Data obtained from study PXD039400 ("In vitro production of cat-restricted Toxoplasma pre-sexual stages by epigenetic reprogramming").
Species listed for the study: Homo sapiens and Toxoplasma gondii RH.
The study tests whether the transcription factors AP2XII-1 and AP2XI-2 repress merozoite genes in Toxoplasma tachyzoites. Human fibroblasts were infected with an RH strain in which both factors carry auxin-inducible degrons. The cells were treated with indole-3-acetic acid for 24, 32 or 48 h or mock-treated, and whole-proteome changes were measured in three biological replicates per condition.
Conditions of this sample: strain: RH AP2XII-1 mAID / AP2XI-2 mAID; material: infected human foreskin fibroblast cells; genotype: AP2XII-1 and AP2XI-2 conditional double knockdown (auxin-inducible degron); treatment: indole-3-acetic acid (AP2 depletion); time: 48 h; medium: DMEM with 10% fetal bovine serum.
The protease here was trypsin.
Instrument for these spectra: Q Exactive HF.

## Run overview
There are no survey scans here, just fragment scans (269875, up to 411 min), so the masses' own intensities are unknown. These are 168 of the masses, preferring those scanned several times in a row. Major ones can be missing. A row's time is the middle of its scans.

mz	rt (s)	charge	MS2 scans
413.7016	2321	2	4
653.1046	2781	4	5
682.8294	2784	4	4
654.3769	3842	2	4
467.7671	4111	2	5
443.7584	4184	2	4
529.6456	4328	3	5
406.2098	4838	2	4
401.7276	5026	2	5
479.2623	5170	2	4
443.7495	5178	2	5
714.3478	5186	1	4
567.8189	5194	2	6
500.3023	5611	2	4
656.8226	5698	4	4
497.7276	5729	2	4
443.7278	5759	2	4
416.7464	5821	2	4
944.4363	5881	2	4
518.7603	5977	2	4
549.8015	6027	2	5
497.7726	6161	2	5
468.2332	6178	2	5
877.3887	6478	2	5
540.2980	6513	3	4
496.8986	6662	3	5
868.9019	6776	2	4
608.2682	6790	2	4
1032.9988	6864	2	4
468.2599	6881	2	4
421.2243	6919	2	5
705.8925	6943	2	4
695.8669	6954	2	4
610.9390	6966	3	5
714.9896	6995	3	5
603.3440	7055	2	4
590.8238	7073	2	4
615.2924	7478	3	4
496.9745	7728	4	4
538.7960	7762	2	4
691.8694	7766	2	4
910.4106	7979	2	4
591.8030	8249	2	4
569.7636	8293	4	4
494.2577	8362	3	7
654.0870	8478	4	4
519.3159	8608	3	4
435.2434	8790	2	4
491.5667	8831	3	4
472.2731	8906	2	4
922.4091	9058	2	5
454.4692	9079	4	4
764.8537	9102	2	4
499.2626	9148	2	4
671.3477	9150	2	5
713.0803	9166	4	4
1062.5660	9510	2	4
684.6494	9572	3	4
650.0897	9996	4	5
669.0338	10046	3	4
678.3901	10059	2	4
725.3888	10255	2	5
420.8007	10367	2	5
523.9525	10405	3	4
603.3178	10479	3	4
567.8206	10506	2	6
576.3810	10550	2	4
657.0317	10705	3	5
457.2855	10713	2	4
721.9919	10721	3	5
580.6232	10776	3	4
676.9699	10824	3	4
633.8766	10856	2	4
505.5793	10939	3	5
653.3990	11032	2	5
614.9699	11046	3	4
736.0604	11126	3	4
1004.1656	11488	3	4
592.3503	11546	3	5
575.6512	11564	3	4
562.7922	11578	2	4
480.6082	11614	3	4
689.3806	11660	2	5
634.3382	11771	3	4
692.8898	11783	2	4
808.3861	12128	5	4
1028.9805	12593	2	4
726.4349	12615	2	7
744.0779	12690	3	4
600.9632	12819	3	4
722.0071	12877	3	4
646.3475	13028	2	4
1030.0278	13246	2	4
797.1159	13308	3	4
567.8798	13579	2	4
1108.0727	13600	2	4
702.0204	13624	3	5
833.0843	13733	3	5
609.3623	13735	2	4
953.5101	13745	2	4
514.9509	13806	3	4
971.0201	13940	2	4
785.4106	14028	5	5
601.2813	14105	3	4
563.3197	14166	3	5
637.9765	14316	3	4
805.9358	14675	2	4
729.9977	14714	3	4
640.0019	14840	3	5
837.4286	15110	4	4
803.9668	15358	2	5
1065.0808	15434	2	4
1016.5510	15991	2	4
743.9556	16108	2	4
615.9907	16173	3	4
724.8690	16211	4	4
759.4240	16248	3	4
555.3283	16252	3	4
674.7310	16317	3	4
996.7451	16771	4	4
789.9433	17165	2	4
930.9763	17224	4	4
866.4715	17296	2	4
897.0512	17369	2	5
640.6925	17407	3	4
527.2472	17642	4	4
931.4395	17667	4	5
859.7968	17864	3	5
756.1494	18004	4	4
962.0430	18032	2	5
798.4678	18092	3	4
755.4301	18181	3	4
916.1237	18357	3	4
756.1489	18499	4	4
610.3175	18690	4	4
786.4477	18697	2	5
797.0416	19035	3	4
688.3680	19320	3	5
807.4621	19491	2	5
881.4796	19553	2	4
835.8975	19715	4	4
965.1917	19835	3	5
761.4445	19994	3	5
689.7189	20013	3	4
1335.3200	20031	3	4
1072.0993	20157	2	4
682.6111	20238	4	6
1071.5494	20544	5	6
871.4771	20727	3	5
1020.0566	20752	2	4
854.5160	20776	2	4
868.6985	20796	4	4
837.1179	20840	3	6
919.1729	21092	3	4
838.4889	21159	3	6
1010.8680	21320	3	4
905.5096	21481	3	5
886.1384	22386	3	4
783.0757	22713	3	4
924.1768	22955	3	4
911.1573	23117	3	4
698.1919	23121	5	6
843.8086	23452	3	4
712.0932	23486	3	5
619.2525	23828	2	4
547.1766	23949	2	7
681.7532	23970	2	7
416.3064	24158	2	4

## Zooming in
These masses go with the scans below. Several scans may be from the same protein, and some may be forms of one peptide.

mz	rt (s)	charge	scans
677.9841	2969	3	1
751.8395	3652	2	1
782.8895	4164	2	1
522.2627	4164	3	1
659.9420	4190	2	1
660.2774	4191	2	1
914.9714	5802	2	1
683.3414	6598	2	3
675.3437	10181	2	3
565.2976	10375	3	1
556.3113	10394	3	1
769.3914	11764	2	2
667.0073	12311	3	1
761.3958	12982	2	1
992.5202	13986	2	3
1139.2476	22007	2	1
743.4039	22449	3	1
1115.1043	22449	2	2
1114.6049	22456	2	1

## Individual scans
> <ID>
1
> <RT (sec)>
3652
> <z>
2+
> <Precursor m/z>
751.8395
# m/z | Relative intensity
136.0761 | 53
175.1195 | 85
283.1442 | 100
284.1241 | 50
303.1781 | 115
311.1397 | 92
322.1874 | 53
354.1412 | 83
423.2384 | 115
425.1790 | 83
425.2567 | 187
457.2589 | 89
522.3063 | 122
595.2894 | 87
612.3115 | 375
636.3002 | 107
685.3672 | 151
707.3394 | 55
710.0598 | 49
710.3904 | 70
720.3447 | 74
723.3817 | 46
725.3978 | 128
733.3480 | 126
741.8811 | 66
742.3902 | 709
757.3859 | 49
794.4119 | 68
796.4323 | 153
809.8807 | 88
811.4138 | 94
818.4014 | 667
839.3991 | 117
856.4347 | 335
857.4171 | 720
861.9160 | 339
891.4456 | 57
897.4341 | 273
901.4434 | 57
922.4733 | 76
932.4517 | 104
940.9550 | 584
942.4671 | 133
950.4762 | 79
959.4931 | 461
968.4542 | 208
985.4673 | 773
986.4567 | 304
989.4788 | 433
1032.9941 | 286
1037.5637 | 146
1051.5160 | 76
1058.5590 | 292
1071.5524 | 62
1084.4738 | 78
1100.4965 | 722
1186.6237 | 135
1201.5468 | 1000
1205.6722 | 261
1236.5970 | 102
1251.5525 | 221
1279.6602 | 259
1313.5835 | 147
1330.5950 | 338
Peaks accounted for:
mz,ion
175.1195,y1
322.1874,y2
423.2384,y3
522.3063,y4
685.3672,y5
742.3902,y6
856.4347,y7
985.4673,y8
1100.4965,y9
1201.5468,y10
1330.5950,y11
839.3991,y7-NH3
968.4542,y8-NH3
1313.5835,y11-NH3
284.1241,b3-H2O
136.0761,imm. Y
Proposed sequence: ATETDENGYVTFR (prob. 0.90)
Protein: SAG-related sequence SRS14A (TGRH88_004290, A0A7J6KE06, Toxoplasma gondii)
Further peaks fit a co-eluting peptide: QGGAGAVYALPPDQR (2+), giving y2 303.1781, y5 612.3115, y6 725.3978, y7 796.4323, y8 959.4931, y9 1058.5590, y11 1186.6237

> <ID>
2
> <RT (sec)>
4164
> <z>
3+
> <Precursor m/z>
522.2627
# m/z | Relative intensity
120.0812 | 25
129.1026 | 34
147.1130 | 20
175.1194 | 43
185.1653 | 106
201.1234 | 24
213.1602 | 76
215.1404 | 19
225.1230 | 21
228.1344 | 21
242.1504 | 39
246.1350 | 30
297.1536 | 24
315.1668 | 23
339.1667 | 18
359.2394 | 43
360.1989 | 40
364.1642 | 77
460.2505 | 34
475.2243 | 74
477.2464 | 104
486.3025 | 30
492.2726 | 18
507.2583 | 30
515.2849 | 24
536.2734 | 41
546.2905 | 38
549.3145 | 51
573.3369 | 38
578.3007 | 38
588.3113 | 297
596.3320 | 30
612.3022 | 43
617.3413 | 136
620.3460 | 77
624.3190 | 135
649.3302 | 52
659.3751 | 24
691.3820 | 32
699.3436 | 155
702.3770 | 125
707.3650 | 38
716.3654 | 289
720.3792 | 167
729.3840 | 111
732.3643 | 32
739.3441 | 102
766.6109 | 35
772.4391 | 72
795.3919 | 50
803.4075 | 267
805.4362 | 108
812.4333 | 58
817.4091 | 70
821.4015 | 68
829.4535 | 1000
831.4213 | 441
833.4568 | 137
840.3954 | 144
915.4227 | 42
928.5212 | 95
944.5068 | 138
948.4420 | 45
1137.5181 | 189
Peaks accounted for:
mz,ion
147.1130,y1
364.1642,y3
477.2464,y4
624.3190,y5
739.3441,y6
840.3954,y7
1137.5181,y10
596.3320,b6
129.1026,y1-H2O
707.3650,b7-H2O
201.1234,a2
120.0812,imm. F
Proposed sequence: IDKAPAETDFLC(cam)GK (prob. 0.90)
Protein: SAG-related sequence SRS14A (TGRH88_004290, A0A7J6KE06, Toxoplasma gondii)
Further peaks fit a co-eluting peptide: IVLQIDNAR (2+), giving y1 175.1194, b2 213.1602, y3 360.1989, y4 475.2243, y5 588.3113, y6 716.3654, y7 829.4535, y8 928.5212

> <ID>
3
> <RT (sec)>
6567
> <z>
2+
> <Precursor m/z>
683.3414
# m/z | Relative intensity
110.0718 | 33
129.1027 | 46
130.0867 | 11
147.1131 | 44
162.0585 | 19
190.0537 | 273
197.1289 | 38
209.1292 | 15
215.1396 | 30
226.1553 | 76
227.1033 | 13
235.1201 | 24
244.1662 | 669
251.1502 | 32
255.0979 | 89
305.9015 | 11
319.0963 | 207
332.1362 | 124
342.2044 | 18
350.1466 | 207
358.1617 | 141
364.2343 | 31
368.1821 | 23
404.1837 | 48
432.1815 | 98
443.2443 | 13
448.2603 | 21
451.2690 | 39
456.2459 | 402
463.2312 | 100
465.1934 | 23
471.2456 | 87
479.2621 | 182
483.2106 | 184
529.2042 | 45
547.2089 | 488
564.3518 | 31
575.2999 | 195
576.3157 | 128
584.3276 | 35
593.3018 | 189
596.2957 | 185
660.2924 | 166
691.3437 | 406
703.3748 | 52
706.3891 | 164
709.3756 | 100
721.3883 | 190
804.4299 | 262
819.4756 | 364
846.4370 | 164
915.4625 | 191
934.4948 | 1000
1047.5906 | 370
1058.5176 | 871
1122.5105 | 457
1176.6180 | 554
Peaks accounted for:
mz,ion
147.1131,y1
244.1662,y2
456.2459,y4
593.3018,y5
706.3891,y6
819.4756,y7
934.4948,y8
1047.5906,y9
1176.6180,y10
190.0537,b1
319.0963,b2
432.1815,b3
547.2089,b4
660.2924,b5
1122.5105,b9
129.1027,y1-H2O
130.0867,y1-NH3
226.1553,y2-H2O
575.2999,y5-H2O
255.0979,b2-CH4SO
368.1821,b3-CH4SO
483.2106,b4-CH4SO
596.2957,b5-CH4SO
709.3756,b6-CH4SO
846.4370,b7-CH4SO
1058.5176,b9-CH4SO
162.0585,a1
404.1837,a3
235.1201,HP internal
251.1502,LH internal
342.2044,IDL internal
350.1466,HPD internal
358.1617,EID internal
364.2343,LLH internal
463.2312,LHPD internal
471.2456,EIDL internal
479.2621,DLLH internal
110.0718,imm. H
Proposed sequence: (ac)-M(ox)EIDLLHPDPK (prob. 0.99)
Protein: Ribosomal protein RPS27 (TGVEG_217570, A0A125YVX8, Toxoplasma gondii)

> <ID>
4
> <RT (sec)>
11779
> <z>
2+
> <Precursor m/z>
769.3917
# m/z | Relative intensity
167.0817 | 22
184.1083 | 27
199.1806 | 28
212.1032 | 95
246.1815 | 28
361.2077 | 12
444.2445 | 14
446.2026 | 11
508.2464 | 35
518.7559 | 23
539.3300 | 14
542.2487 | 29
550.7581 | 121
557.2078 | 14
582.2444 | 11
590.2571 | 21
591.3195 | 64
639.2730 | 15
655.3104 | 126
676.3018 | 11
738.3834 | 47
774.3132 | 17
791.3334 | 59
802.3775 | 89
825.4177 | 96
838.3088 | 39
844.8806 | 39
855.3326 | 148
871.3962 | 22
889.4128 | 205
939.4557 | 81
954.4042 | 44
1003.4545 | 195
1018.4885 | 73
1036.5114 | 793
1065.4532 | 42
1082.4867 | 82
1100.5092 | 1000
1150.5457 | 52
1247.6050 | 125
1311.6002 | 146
Peaks accounted for:
mz,ion
246.1815,y2
361.2077,y3
508.2464,y4
655.3104,y5
802.3775,y6
889.4128,y7
1003.4545,y8
1100.5092,y9
550.7581,y9++
1311.6002,y11
444.2445,y4-CH4SO
738.3834,y6-CH4SO
825.4177,y7-CH4SO
871.3962,y7-H2O
939.4557,y8-CH4SO
1036.5114,y9-CH4SO
518.7559,y9-CH4SO++
542.2487,y9-NH3++
1150.5457,y10-CH4SO
1247.6050,y11-CH4SO
199.1806,a2
184.1083,PN-CO internal
212.1032,PN internal
446.2026,PNSF internal
557.2078,FFM(ox)D internal
Proposed sequence: LIPNPNSFFM(ox)DVK (prob. 0.99)
Protein: Ribosomal protein RPS27 (TGVEG_217570, A0A125YVX8, Toxoplasma gondii)

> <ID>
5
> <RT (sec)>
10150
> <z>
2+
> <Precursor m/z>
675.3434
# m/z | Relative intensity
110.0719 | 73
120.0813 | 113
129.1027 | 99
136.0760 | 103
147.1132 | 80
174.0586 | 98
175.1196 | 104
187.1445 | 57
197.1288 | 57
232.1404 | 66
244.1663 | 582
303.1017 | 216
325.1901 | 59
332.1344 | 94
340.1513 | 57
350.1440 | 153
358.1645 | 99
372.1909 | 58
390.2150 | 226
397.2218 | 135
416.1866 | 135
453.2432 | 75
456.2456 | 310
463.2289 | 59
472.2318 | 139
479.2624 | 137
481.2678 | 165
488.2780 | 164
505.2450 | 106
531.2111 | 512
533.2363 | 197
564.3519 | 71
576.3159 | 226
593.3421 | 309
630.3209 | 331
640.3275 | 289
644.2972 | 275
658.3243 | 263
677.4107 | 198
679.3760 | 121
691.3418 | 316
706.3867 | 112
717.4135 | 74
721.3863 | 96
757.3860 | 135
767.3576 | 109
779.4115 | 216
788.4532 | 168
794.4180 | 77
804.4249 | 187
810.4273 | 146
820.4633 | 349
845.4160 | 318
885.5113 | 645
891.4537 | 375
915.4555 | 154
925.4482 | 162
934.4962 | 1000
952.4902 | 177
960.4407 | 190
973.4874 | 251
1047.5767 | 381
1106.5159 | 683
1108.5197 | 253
Against scan 3, the neutral mass is about 16.00 Da lighter. Recurring here: scan 3's y1, y2, y4, y6, y8 and y9. Shifted by that mass: that scan's b1 to 174.0586, b2 to 303.1017, b3 to 416.1866, b4 to 531.2111, b5 to 644.2972.
Peaks accounted for:
mz,ion
147.1132,y1
244.1663,y2
456.2456,y4
706.3867,y6
934.4962,y8
1047.5767,y9
174.0586,b1
303.1017,b2
416.1866,b3
531.2111,b4
644.2972,b5
757.3860,b6
1106.5159,b9
129.1027,y1-H2O
973.4874,b8-H2O
340.1513,EID-H2O internal
350.1440,HPD internal
358.1645,EID internal
463.2289,LHPD internal
479.2624,DLLH internal
110.0719,imm. H
Proposed sequence: (ac)-MEIDLLHPDPK (prob. 0.99)
Protein: Ribosomal protein RPS27 (TGVEG_217570, A0A125YVX8, Toxoplasma gondii)

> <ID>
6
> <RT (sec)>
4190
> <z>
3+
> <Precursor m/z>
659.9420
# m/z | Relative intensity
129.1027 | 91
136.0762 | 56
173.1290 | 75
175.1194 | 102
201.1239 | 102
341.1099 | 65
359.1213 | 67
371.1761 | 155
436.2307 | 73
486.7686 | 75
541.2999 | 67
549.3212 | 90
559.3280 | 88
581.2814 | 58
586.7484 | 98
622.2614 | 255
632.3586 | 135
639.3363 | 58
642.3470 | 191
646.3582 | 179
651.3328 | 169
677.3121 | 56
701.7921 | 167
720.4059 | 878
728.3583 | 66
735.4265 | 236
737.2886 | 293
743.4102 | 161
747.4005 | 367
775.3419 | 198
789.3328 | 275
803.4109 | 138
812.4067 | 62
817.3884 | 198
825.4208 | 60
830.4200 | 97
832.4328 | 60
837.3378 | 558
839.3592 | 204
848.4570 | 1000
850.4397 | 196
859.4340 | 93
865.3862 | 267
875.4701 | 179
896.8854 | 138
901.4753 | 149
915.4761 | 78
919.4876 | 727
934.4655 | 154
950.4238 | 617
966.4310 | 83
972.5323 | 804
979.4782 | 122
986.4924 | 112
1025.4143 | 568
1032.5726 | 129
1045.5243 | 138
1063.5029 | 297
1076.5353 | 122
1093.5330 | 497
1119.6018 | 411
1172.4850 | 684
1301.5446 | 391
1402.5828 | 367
Peaks accounted for:
mz,ion
175.1194,y1
622.2614,y5
737.2886,y6
865.3862,y7
1025.4143,y8
1172.4850,y9
586.7484,y9++
1301.5446,y10
1402.5828,y11
701.7921,y11++
839.3592,y14++
341.1099,b4-NH3
Proposed sequence: NADGAFTEFC(cam)KDSEC(cam)AR (prob. 0.99)
Protein: SAG-related sequence SRS14A (TGRH88_004290, A0A7J6KE06, Toxoplasma gondii)

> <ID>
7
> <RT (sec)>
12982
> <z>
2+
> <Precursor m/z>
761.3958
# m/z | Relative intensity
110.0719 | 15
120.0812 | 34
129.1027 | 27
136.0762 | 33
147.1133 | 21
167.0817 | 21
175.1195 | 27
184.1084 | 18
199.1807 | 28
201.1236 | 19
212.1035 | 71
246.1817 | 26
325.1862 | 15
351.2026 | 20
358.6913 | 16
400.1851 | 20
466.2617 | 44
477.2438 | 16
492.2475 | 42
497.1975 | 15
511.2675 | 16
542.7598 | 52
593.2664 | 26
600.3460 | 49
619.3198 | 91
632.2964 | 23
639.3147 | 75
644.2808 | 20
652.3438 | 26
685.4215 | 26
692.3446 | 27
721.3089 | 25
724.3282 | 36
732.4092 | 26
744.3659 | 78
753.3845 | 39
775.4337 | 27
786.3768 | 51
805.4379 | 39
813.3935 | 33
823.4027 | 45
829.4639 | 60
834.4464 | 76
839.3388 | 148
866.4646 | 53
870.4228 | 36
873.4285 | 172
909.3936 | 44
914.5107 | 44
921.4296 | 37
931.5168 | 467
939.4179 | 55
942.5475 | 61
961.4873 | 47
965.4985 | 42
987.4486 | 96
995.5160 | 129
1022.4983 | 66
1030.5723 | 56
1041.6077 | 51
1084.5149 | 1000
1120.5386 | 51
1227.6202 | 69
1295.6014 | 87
Relative to scan 4, the neutral mass is about 15.99 Da lighter. Shared peaks include that scan's y2. Shifted by that mass: that scan's y4 to 492.2475, y5 to 639.3147, y6 to 786.3768, y7 to 873.4285, y8 to 987.4486.
Peaks accounted for:
mz,ion
147.1133,y1
246.1817,y2
492.2475,y4
639.3147,y5
786.3768,y6
873.4285,y7
987.4486,y8
1084.5149,y9
542.7598,y9++
1295.6014,y11
129.1027,y1-H2O
199.1807,a2
325.1862,IPN internal
593.2664,PNSFF internal
120.0812,imm. F
Proposed sequence: LIPNPNSFFMDVK (prob. 0.99)
Protein: Ribosomal protein RPS27 (TGVEG_217570, A0A125YVX8, Toxoplasma gondii)

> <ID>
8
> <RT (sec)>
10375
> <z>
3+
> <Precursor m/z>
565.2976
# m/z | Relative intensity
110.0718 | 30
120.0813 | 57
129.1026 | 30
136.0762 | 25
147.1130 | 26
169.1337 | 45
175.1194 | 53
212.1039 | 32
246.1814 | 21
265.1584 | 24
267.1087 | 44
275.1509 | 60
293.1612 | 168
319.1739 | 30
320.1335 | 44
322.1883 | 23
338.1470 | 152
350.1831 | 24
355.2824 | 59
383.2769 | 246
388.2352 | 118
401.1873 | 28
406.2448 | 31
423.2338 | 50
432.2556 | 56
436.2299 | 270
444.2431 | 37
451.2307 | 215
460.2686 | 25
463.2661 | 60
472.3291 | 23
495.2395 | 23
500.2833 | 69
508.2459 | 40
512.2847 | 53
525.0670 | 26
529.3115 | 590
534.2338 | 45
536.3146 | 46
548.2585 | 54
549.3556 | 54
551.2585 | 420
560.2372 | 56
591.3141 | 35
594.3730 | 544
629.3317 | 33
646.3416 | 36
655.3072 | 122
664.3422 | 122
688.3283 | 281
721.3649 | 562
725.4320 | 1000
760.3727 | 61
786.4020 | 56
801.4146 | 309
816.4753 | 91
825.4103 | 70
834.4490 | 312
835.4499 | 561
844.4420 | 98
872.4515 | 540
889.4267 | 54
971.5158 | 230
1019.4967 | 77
Compared with scan 4, this peptide measures about 156.10 Da heavier. Shared peaks include scan 4's y2, y4 and y5.
Peaks accounted for:
mz,ion
147.1130,y1
246.1814,y2
508.2459,y4
655.3072,y5
383.2769,b3
594.3730,b5
129.1026,y1-H2O
444.2431,y4-CH4SO
591.3141,y5-CH4SO
825.4103,y7-CH4SO
355.2824,a3
120.0813,imm. F
Proposed sequence: RLIPNPNSFFM(ox)DVK (prob. 0.90)
Protein: Ribosomal protein RPS27 (TGVEG_217570, A0A125YVX8, Toxoplasma gondii)
Further peaks fit a co-eluting peptide: KPADFEIAVPVPLSGR (3+), giving y1 175.1194, y3 319.1739, y4 432.2556, y5 529.3115, b6 688.3283, y7 725.4320, b7 801.4146, b8 872.4515, b9 971.5158

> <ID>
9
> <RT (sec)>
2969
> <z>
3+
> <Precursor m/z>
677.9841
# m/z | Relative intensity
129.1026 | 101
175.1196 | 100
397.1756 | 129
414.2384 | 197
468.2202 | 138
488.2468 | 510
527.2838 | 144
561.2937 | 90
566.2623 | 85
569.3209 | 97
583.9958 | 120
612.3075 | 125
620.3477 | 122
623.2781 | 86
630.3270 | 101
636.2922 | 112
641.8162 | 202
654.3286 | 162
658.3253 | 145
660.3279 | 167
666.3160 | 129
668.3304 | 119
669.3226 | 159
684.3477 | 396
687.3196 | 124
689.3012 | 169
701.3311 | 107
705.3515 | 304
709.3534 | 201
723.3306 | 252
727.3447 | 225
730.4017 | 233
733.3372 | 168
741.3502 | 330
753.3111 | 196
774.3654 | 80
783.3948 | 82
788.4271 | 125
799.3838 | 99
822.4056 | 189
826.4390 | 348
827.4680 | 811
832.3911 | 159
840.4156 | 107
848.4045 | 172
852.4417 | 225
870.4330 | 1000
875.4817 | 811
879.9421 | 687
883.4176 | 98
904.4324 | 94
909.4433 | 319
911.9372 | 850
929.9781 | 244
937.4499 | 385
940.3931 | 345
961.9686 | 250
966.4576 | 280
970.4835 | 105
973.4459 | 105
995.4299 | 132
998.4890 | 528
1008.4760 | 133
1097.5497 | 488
Peaks accounted for:
mz,ion
705.3515,y6
909.4433,y8
966.4576,y9
733.3372,y14++
468.2202,b5
654.3286,b7
822.4056,b9
937.4499,b10
129.1026,y1-H2O
414.2384,y3-H2O
774.3654,y15-NH3++
Proposed sequence: SVSGHVSPADEGGFSADREK (prob. 0.90)
Protein: Palmitoyltransferase (TGRH88_064130, A0A7J6JVM7, Toxoplasma gondii)

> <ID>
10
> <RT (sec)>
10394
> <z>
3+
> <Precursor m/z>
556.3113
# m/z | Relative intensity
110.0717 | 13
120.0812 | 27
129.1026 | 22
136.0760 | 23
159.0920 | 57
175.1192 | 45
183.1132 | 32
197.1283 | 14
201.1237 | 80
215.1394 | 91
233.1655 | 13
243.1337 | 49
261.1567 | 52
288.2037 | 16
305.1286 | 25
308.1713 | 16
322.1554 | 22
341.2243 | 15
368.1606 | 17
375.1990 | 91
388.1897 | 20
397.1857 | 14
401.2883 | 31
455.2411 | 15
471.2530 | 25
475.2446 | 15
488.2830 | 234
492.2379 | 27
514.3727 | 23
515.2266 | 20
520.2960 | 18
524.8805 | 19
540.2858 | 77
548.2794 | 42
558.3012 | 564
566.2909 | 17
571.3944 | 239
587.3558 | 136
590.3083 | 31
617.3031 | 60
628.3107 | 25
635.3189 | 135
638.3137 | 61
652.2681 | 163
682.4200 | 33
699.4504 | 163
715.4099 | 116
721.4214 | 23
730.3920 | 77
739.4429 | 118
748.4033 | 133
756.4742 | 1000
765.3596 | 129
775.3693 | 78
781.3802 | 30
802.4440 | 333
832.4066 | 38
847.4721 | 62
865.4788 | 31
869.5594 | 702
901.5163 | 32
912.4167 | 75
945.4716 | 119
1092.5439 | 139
Peaks accounted for:
mz,ion
175.1192,y1
375.1990,y3
488.2830,y4
587.3558,y5
715.4099,y7
802.4440,y8
901.5163,y9
566.2909,b5
865.4788,b8
471.2530,y4-NH3
548.2794,b5-H2O
635.3189,b6-H2O
748.4033,b7-H2O
847.4721,b8-H2O
201.1237,a2
110.0717,imm. H
Proposed sequence: EVSLHSLVSGAVLAER (prob. 0.99)
Protein: SAG-related sequence SRS14A (TGRH88_004290, A0A7J6KE06, Toxoplasma gondii)

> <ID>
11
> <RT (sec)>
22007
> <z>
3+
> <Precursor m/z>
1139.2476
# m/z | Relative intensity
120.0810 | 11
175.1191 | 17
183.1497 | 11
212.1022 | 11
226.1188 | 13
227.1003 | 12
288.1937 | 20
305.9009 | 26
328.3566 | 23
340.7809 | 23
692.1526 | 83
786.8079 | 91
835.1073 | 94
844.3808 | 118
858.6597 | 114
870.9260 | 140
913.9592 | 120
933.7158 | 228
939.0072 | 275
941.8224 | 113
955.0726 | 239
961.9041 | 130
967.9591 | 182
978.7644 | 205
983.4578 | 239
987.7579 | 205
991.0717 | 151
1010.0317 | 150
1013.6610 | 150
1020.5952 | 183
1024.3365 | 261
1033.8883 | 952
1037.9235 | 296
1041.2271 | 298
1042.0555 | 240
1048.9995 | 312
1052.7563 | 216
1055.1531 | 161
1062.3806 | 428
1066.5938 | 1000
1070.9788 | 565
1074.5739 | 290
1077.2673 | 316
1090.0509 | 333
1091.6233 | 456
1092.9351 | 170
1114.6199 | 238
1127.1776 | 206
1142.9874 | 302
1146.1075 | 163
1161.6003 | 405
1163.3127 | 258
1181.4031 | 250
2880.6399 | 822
Peaks accounted for: none made
Proposed sequence: unknown

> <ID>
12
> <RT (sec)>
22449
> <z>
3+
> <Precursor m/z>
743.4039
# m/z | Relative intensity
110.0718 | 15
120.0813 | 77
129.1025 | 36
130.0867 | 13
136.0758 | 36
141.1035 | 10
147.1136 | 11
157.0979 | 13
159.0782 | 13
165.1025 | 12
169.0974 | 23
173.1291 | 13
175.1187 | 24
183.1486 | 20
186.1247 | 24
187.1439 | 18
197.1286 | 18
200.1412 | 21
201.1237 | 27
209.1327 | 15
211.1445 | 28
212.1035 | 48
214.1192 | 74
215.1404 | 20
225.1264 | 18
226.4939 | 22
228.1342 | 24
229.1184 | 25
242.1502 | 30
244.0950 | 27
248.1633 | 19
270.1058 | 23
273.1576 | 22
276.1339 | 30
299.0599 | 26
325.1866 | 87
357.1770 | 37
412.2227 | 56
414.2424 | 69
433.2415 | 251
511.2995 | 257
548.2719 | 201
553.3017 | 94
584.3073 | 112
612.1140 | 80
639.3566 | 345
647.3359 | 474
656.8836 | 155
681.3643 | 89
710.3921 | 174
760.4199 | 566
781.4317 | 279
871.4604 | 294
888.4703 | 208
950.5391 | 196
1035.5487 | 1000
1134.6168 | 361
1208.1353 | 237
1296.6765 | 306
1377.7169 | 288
Peaks accounted for:
mz,ion
147.1136,y1
248.1633,y2
433.2415,y4
548.2719,y5
647.3359,y6
760.4199,y7
888.4703,y8
1035.5487,y9
1134.6168,y10
1377.7169,y12
214.1192,b3
414.2424,b5
129.1025,y1-H2O
130.0867,y1-NH3
871.4604,y8-NH3
186.1247,a3
157.0979,GV internal
173.1291,LS-CO internal
200.1412,NI-CO internal
201.1237,LS internal
212.1035,PN internal
228.1342,NI internal
229.1184,LD internal
242.1502,QL internal
244.0950,DQ internal
276.1339,FQ internal
325.1866,PNI internal
357.1770,LDQ internal
412.2227,LSPN internal
553.3017,PNILD internal
120.0813,imm. F
Proposed sequence: GGVLSPNILDQVFQLVDGQTK (prob. 0.99)
Protein: SAG-related sequence SRS14A (TGRH88_004290, A0A7J6KE06, Toxoplasma gondii)

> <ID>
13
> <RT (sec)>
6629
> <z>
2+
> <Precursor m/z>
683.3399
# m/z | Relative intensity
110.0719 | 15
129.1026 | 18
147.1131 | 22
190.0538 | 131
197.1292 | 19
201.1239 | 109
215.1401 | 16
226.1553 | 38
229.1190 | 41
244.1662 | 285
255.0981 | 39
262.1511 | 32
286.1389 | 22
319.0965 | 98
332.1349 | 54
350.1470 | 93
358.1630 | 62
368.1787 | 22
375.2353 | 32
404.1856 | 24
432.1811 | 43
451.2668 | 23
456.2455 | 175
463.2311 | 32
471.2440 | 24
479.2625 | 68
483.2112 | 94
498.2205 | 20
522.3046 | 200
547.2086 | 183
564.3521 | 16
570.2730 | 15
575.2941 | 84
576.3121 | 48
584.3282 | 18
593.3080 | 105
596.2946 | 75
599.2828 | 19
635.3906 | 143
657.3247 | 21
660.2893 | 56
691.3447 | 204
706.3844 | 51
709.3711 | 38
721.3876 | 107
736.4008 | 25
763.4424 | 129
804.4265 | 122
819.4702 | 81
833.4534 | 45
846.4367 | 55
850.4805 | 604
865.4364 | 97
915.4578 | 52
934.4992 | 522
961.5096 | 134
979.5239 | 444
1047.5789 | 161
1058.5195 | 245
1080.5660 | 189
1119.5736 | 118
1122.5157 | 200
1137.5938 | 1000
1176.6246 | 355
The same precursor as scan 3. Recurring here: that scan's y2, y4, y5, y6, y7, y8, y9 and y10.
Peaks accounted for:
mz,ion
147.1131,y1
244.1662,y2
456.2455,y4
593.3080,y5
706.3844,y6
819.4702,y7
934.4992,y8
1047.5789,y9
1176.6246,y10
190.0538,b1
319.0965,b2
432.1811,b3
547.2086,b4
660.2893,b5
1122.5157,b9
129.1026,y1-H2O
226.1553,y2-H2O
575.2941,y5-H2O
255.0981,b2-CH4SO
483.2112,b4-CH4SO
596.2946,b5-CH4SO
846.4367,b7-CH4SO
1058.5195,b9-CH4SO
404.1856,a3
350.1470,HPD internal
358.1630,EID internal
463.2311,LHPD internal
471.2440,EIDL internal
479.2625,DLLH internal
110.0719,imm. H
Proposed sequence: (ac)-M(ox)EIDLLHPDPK (prob. 0.99)
Protein: Ribosomal protein RPS27 (TGVEG_217570, A0A125YVX8, Toxoplasma gondii)

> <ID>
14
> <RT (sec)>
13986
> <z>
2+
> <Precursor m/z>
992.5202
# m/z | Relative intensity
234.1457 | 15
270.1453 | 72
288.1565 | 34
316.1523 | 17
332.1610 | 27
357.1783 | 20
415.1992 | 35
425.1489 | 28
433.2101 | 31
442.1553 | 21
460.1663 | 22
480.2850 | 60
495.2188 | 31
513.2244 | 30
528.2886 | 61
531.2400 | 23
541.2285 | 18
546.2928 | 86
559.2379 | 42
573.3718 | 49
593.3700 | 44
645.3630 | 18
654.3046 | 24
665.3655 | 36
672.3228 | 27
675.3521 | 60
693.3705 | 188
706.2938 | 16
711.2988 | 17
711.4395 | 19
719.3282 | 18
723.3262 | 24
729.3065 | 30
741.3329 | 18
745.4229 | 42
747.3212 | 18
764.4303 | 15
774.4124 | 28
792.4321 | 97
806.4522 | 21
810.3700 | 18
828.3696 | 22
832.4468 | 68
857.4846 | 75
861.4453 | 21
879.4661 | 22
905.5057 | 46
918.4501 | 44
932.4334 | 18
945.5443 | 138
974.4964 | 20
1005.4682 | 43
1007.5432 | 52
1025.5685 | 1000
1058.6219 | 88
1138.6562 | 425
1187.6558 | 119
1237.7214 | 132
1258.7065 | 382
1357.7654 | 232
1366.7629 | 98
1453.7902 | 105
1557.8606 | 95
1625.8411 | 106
Peaks accounted for:
mz,ion
234.1457,y2
480.2850,y4
593.3700,y5
857.4846,y7
1025.5685,y9
1138.6562,y10
1237.7214,y11
1366.7629,y12
1453.7902,y13
1625.8411,y15
288.1565,b3
531.2400,b6
747.3212,b8
1007.5432,y9-H2O
270.1453,b3-H2O
513.2244,b6-H2O
729.3065,b8-H2O
828.3696,b9-H2O
719.3282,a8
316.1523,SEV internal
332.1610,PAY internal
357.1783,IAGD internal
433.2101,PAYT internal
546.2928,PAYTL internal
Proposed sequence: SSIAGDSEVLPAYTLFVSK (prob. 0.99)
Protein: SAG-related sequence SRS14A (TGRH88_004290, A0A7J6KE06, Toxoplasma gondii)

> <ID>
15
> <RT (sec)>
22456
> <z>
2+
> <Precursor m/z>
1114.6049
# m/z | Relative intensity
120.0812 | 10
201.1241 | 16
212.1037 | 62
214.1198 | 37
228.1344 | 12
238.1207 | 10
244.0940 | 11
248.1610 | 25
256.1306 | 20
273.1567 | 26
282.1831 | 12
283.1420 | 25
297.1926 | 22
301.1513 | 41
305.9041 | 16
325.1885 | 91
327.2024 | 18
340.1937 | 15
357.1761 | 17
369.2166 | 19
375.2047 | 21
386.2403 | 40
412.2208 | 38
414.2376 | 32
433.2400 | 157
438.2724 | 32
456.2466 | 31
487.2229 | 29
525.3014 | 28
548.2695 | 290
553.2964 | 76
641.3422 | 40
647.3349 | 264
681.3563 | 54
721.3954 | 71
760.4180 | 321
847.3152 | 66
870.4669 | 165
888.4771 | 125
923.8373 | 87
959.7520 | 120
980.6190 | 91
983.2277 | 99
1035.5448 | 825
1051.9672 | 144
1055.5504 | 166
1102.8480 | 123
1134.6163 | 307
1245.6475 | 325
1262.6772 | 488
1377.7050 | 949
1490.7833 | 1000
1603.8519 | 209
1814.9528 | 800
Same neutral mass as scan 12, in a different charge state and at about the same time. Shared peaks include scan 12's y4, y5, y6, y7, y8, y9, y10 and y12.
Peaks accounted for:
mz,ion
248.1610,y2
433.2400,y4
548.2695,y5
647.3349,y6
760.4180,y7
888.4771,y8
1035.5448,y9
1134.6163,y10
1262.6772,y11
1377.7050,y12
1490.7833,y13
1603.8519,y14
1814.9528,y16
214.1198,b3
327.2024,b4
414.2376,b5
870.4669,y8-H2O
1245.6475,y11-NH3
721.3954,b8-NH3
386.2403,a5
201.1241,LS internal
212.1037,PN internal
228.1344,NI internal
244.0940,DQ internal
325.1885,PNI internal
357.1761,LDQ internal
375.2047,QVF internal
412.2208,LSPN internal
438.2724,PNIL internal
456.2466,NILD internal
553.2964,PNILD internal
681.3563,PNILDQ internal
120.0812,imm. F
Proposed sequence: GGVLSPNILDQVFQLVDGQTK (prob. 0.99)
Protein: SAG-related sequence SRS14A (TGRH88_004290, A0A7J6KE06, Toxoplasma gondii)

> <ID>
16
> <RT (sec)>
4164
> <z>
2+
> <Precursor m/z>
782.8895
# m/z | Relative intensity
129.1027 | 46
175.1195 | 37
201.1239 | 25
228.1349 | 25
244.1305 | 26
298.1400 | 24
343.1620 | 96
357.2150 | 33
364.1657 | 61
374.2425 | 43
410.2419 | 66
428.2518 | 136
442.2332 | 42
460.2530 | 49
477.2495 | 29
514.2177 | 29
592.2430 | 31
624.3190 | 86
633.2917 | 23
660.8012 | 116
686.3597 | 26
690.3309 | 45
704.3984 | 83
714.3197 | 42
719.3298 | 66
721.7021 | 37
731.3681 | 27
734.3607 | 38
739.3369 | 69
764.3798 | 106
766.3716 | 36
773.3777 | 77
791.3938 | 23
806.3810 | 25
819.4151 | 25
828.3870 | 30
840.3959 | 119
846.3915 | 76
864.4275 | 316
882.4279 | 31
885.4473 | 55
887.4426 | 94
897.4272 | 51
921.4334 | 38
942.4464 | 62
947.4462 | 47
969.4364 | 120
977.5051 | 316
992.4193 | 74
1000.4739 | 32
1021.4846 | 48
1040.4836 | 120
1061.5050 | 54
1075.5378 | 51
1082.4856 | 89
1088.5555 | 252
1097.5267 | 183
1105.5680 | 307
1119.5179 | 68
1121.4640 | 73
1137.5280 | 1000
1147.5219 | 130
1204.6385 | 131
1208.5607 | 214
The same neutral mass as scan 2, at another charge and at about the same time. The peaks in common include that scan's y3, y4, y5, y7 and y10.
Peaks accounted for:
mz,ion
364.1657,y3
477.2495,y4
624.3190,y5
840.3959,y7
969.4364,y8
1040.4836,y9
1137.5280,y10
1208.5607,y11
357.2150,b3
428.2518,b4
129.1027,y1-H2O
1119.5179,y10-H2O
410.2419,b4-H2O
201.1239,a2
298.1400,PAE internal
514.2177,PAETD internal
Proposed sequence: IDKAPAETDFLC(cam)GK (prob. 0.99)
Protein: SAG-related sequence SRS14A (TGRH88_004290, A0A7J6KE06, Toxoplasma gondii)

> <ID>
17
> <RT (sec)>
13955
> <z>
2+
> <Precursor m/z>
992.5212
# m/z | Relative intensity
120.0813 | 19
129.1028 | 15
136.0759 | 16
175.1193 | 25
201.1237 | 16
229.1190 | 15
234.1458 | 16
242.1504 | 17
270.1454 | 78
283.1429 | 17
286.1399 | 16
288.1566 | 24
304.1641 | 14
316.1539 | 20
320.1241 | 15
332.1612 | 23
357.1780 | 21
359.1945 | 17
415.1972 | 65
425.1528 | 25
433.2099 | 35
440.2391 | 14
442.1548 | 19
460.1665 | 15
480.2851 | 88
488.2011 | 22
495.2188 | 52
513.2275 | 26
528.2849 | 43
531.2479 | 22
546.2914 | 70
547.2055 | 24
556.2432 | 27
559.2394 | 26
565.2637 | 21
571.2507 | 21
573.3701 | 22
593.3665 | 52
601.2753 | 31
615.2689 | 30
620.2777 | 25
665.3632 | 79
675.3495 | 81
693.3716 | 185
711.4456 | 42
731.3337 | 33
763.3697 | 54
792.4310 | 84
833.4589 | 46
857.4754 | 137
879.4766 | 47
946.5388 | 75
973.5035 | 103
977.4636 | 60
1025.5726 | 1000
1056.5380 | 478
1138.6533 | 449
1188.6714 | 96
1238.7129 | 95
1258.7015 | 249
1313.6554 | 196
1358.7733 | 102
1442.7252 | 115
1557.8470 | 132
The same precursor as scan 14. Recurring here: scan 14's b3, b6, y2, y4, y5, y7, y9 and y10.
Peaks accounted for:
mz,ion
234.1458,y2
480.2851,y4
593.3665,y5
857.4754,y7
1025.5726,y9
1138.6533,y10
288.1566,b3
359.1945,b4
531.2479,b6
1056.5380,b11
129.1028,y1-H2O
270.1454,b3-H2O
513.2275,b6-H2O
201.1237,SI internal
229.1190,EV internal
242.1504,IAG internal
316.1539,SEV internal
332.1612,PAY internal
357.1780,IAGD internal
433.2099,PAYT internal
546.2914,PAYTL internal
120.0813,imm. F
136.0759,imm. Y
Proposed sequence: SSIAGDSEVLPAYTLFVSK (prob. 0.99)
Protein: SAG-related sequence SRS14A (TGRH88_004290, A0A7J6KE06, Toxoplasma gondii)

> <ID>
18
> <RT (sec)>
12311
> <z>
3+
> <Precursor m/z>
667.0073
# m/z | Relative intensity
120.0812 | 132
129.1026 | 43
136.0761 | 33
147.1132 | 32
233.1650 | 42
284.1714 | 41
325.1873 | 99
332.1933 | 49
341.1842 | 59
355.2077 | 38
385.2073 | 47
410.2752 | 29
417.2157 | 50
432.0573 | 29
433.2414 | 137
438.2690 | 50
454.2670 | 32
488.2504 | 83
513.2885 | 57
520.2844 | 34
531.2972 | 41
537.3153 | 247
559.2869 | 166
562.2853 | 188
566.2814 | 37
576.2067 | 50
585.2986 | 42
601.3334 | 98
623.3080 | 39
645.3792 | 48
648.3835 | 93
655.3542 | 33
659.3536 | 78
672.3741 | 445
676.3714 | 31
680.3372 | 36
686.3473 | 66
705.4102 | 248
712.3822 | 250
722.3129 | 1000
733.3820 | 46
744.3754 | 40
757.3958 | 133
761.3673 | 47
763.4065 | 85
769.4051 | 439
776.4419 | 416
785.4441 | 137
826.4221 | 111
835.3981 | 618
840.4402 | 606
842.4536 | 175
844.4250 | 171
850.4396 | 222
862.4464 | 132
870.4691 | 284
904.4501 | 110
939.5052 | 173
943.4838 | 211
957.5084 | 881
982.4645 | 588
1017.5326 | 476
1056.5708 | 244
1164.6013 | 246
Peaks accounted for:
mz,ion
147.1132,y1
332.1933,y3
433.2414,y4
562.2853,y5
722.3129,y6
835.3981,y7
982.4645,y8
454.2670,b4
870.4691,b8
1017.5326,b9
1164.6013,b10
129.1026,y1-H2O
341.1842,b6-NH3++
417.2157,PFTA internal
488.2504,DKPF internal
686.3473,PDKPFT internal
120.0812,imm. F
Proposed sequence: LPDKPFTAFFIC(cam)ETNAK (prob. 0.99)
Protein: SAG-related sequence SRS14A (TGRH88_004290, A0A7J6KE06, Toxoplasma gondii)
Further peaks fit a co-eluting peptide: IPNIYAIGDVVAGPM(ox)LAHK (3+), giving y2 284.1714, b3 325.1873, y3 355.2077, b4 438.2690, b5 601.3334, b6 672.3741, y6 712.3822, y7 769.4051, y8 840.4402, y9 939.5052, b9 957.5084, b10 1056.5708

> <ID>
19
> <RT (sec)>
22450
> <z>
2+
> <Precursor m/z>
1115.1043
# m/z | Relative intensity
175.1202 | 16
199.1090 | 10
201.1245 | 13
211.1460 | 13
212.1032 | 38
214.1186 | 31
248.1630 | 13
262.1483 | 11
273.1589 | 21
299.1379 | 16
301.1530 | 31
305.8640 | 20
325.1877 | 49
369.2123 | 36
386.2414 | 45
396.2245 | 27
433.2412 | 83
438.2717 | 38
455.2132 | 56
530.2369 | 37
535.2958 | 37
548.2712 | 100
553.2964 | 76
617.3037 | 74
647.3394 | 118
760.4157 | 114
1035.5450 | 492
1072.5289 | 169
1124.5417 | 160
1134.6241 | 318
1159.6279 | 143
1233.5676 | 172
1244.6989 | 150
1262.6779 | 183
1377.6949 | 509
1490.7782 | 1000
Peaks accounted for:
mz,ion
248.1630,y2
433.2412,y4
548.2712,y5
647.3394,y6
760.4157,y7
1035.5450,y9
1134.6241,y10
1262.6779,y11
1377.6949,y12
1490.7782,y13
214.1186,b3
396.2245,b5-H2O
201.1245,LS internal
212.1032,PN internal
299.1379,SPN internal
325.1877,PNI internal
438.2717,PNIL internal
553.2964,PNILD internal
Proposed sequence: GGVLSPNILDQVFQLVDGQTK selected as M+1 (prob. 0.98)
Protein: SAG-related sequence SRS14A (TGRH88_004290, A0A7J6KE06, Toxoplasma gondii)

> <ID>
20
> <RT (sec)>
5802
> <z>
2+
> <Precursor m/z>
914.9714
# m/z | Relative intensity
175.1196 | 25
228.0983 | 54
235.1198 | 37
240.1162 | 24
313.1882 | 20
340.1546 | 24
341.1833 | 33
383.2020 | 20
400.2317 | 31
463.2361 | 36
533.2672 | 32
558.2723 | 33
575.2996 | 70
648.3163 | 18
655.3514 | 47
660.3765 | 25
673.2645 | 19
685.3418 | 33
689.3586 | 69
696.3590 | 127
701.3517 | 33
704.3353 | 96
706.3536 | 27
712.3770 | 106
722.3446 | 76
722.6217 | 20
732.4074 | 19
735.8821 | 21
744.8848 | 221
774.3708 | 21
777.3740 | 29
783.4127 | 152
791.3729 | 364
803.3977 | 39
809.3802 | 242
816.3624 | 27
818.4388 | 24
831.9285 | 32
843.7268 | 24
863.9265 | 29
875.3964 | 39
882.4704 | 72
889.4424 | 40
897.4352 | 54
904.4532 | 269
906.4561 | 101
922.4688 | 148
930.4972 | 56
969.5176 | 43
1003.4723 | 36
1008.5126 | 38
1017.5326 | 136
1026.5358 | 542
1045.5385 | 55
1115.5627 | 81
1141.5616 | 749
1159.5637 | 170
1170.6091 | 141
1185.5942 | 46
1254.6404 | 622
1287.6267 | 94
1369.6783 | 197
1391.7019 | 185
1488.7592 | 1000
Peaks accounted for:
mz,ion
175.1196,y1
400.2317,y4
655.3514,y7
712.3770,y8
783.4127,y9
882.4704,y10
969.5176,y11
1026.5358,y12
1141.5616,y13
1254.6404,y14
1391.7019,y15
696.3590,y15++
1488.7592,y16
744.8848,y16++
228.0983,b2
341.1833,b3
575.2996,b5
803.3977,b7
383.2020,y4-NH3
1008.5126,y12-H2O
735.8821,y16-H2O++
558.2723,b5-NH3
706.3536,b15-H2O++
313.1882,a3
906.4561,precursor-NH3++
235.1198,PH internal
Proposed sequence: (ac)-ANLPHLDGSVAGPSAPAGR (prob. 0.99)
Protein: Palmitoyltransferase (TGRH88_064130, A0A7J6JVM7, Toxoplasma gondii)
Further peaks fit a co-eluting peptide: EIDALQNDLQGVQTER (2+), giving y4 533.2672, y6 689.3586, y8 930.4972, y11 1287.6267

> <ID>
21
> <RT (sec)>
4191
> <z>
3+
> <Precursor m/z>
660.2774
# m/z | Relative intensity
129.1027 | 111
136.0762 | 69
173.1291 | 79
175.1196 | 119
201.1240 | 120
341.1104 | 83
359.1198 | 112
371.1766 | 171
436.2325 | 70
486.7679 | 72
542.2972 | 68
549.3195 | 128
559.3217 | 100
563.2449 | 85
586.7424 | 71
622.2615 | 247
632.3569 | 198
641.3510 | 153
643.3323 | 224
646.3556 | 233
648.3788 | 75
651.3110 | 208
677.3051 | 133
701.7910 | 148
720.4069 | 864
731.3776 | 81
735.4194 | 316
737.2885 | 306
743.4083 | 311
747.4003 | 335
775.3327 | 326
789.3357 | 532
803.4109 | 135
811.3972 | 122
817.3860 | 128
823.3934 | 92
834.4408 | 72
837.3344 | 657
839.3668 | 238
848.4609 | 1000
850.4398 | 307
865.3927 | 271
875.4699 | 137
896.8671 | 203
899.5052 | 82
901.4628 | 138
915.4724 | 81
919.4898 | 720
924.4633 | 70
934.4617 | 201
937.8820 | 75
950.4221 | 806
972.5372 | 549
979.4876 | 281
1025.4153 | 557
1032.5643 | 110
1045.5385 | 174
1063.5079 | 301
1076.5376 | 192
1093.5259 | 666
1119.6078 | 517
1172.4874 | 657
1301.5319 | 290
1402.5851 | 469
Peaks accounted for:
mz,ion
175.1196,y1
622.2615,y5
737.2885,y6
865.3927,y7
1025.4153,y8
1172.4874,y9
586.7424,y9++
1301.5319,y10
1402.5851,y11
701.7910,y11++
775.3327,y12++
839.3668,y14++
896.8671,y15++
341.1104,b4-NH3
Proposed sequence: NADGAFTEFC(cam)KDSEC(cam)AR selected as M+1 (prob. 0.98)
Protein: SAG-related sequence SRS14A (TGRH88_004290, A0A7J6KE06, Toxoplasma gondii)

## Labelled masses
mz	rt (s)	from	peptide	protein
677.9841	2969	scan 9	SVSGHVSPADEGGFSADREK	Palmitoyltransferase (A0A7J6JVM7)
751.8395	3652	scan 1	ATETDENGYVTFR	SAG-related sequence SRS14A (A0A7J6KE06)
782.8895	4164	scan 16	IDKAPAETDFLC(cam)GK	SAG-related sequence SRS14A (A0A7J6KE06)
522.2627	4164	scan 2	IDKAPAETDFLC(cam)GK	SAG-related sequence SRS14A (A0A7J6KE06)
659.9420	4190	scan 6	NADGAFTEFC(cam)KDSEC(cam)AR	SAG-related sequence SRS14A (A0A7J6KE06)
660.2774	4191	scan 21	NADGAFTEFC(cam)KDSEC(cam)AR selected as M+1	SAG-related sequence SRS14A (A0A7J6KE06)
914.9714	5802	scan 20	(ac)-ANLPHLDGSVAGPSAPAGR	Palmitoyltransferase (A0A7J6JVM7)
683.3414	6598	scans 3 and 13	(ac)-M(ox)EIDLLHPDPK	Ribosomal protein RPS27 (A0A125YVX8)
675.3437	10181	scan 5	(ac)-MEIDLLHPDPK	Ribosomal protein RPS27 (A0A125YVX8)
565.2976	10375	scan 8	RLIPNPNSFFM(ox)DVK	Ribosomal protein RPS27 (A0A125YVX8)
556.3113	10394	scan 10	EVSLHSLVSGAVLAER	SAG-related sequence SRS14A (A0A7J6KE06)
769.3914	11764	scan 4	LIPNPNSFFM(ox)DVK	Ribosomal protein RPS27 (A0A125YVX8)
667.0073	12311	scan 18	LPDKPFTAFFIC(cam)ETNAK	SAG-related sequence SRS14A (A0A7J6KE06)
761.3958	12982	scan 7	LIPNPNSFFMDVK	Ribosomal protein RPS27 (A0A125YVX8)
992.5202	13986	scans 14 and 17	SSIAGDSEVLPAYTLFVSK	SAG-related sequence SRS14A (A0A7J6KE06)
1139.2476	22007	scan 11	no label	-
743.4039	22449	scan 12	GGVLSPNILDQVFQLVDGQTK	SAG-related sequence SRS14A (A0A7J6KE06)
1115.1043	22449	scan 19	GGVLSPNILDQVFQLVDGQTK selected as M+1	SAG-related sequence SRS14A (A0A7J6KE06)
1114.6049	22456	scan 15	GGVLSPNILDQVFQLVDGQTK	SAG-related sequence SRS14A (A0A7J6KE06)

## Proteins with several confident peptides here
- Scans 1, 2, 6, 10, 12, 14, 15, 16, 17, 18, 19 and 21: 7 peptides of SAG-related sequence SRS14A (TGRH88_004290, A0A7J6KE06, Toxoplasma gondii). These scans cover residues 84-96, 108-124, 162-178, 223-273 and 275-293 of its 376 residues.
- Scans 3, 4, 5, 7, 8 and 13: 3 peptides of Ribosomal protein RPS27 (TGVEG_217570, A0A125YVX8, Toxoplasma gondii). These scans cover residues 70-80 and 90-103 of its 151 residues.
- Scans 9 and 20: 2 peptides of Palmitoyltransferase (TGRH88_064130, A0A7J6JVM7, Toxoplasma gondii). These scans cover residues 2-40 of its 361 residues.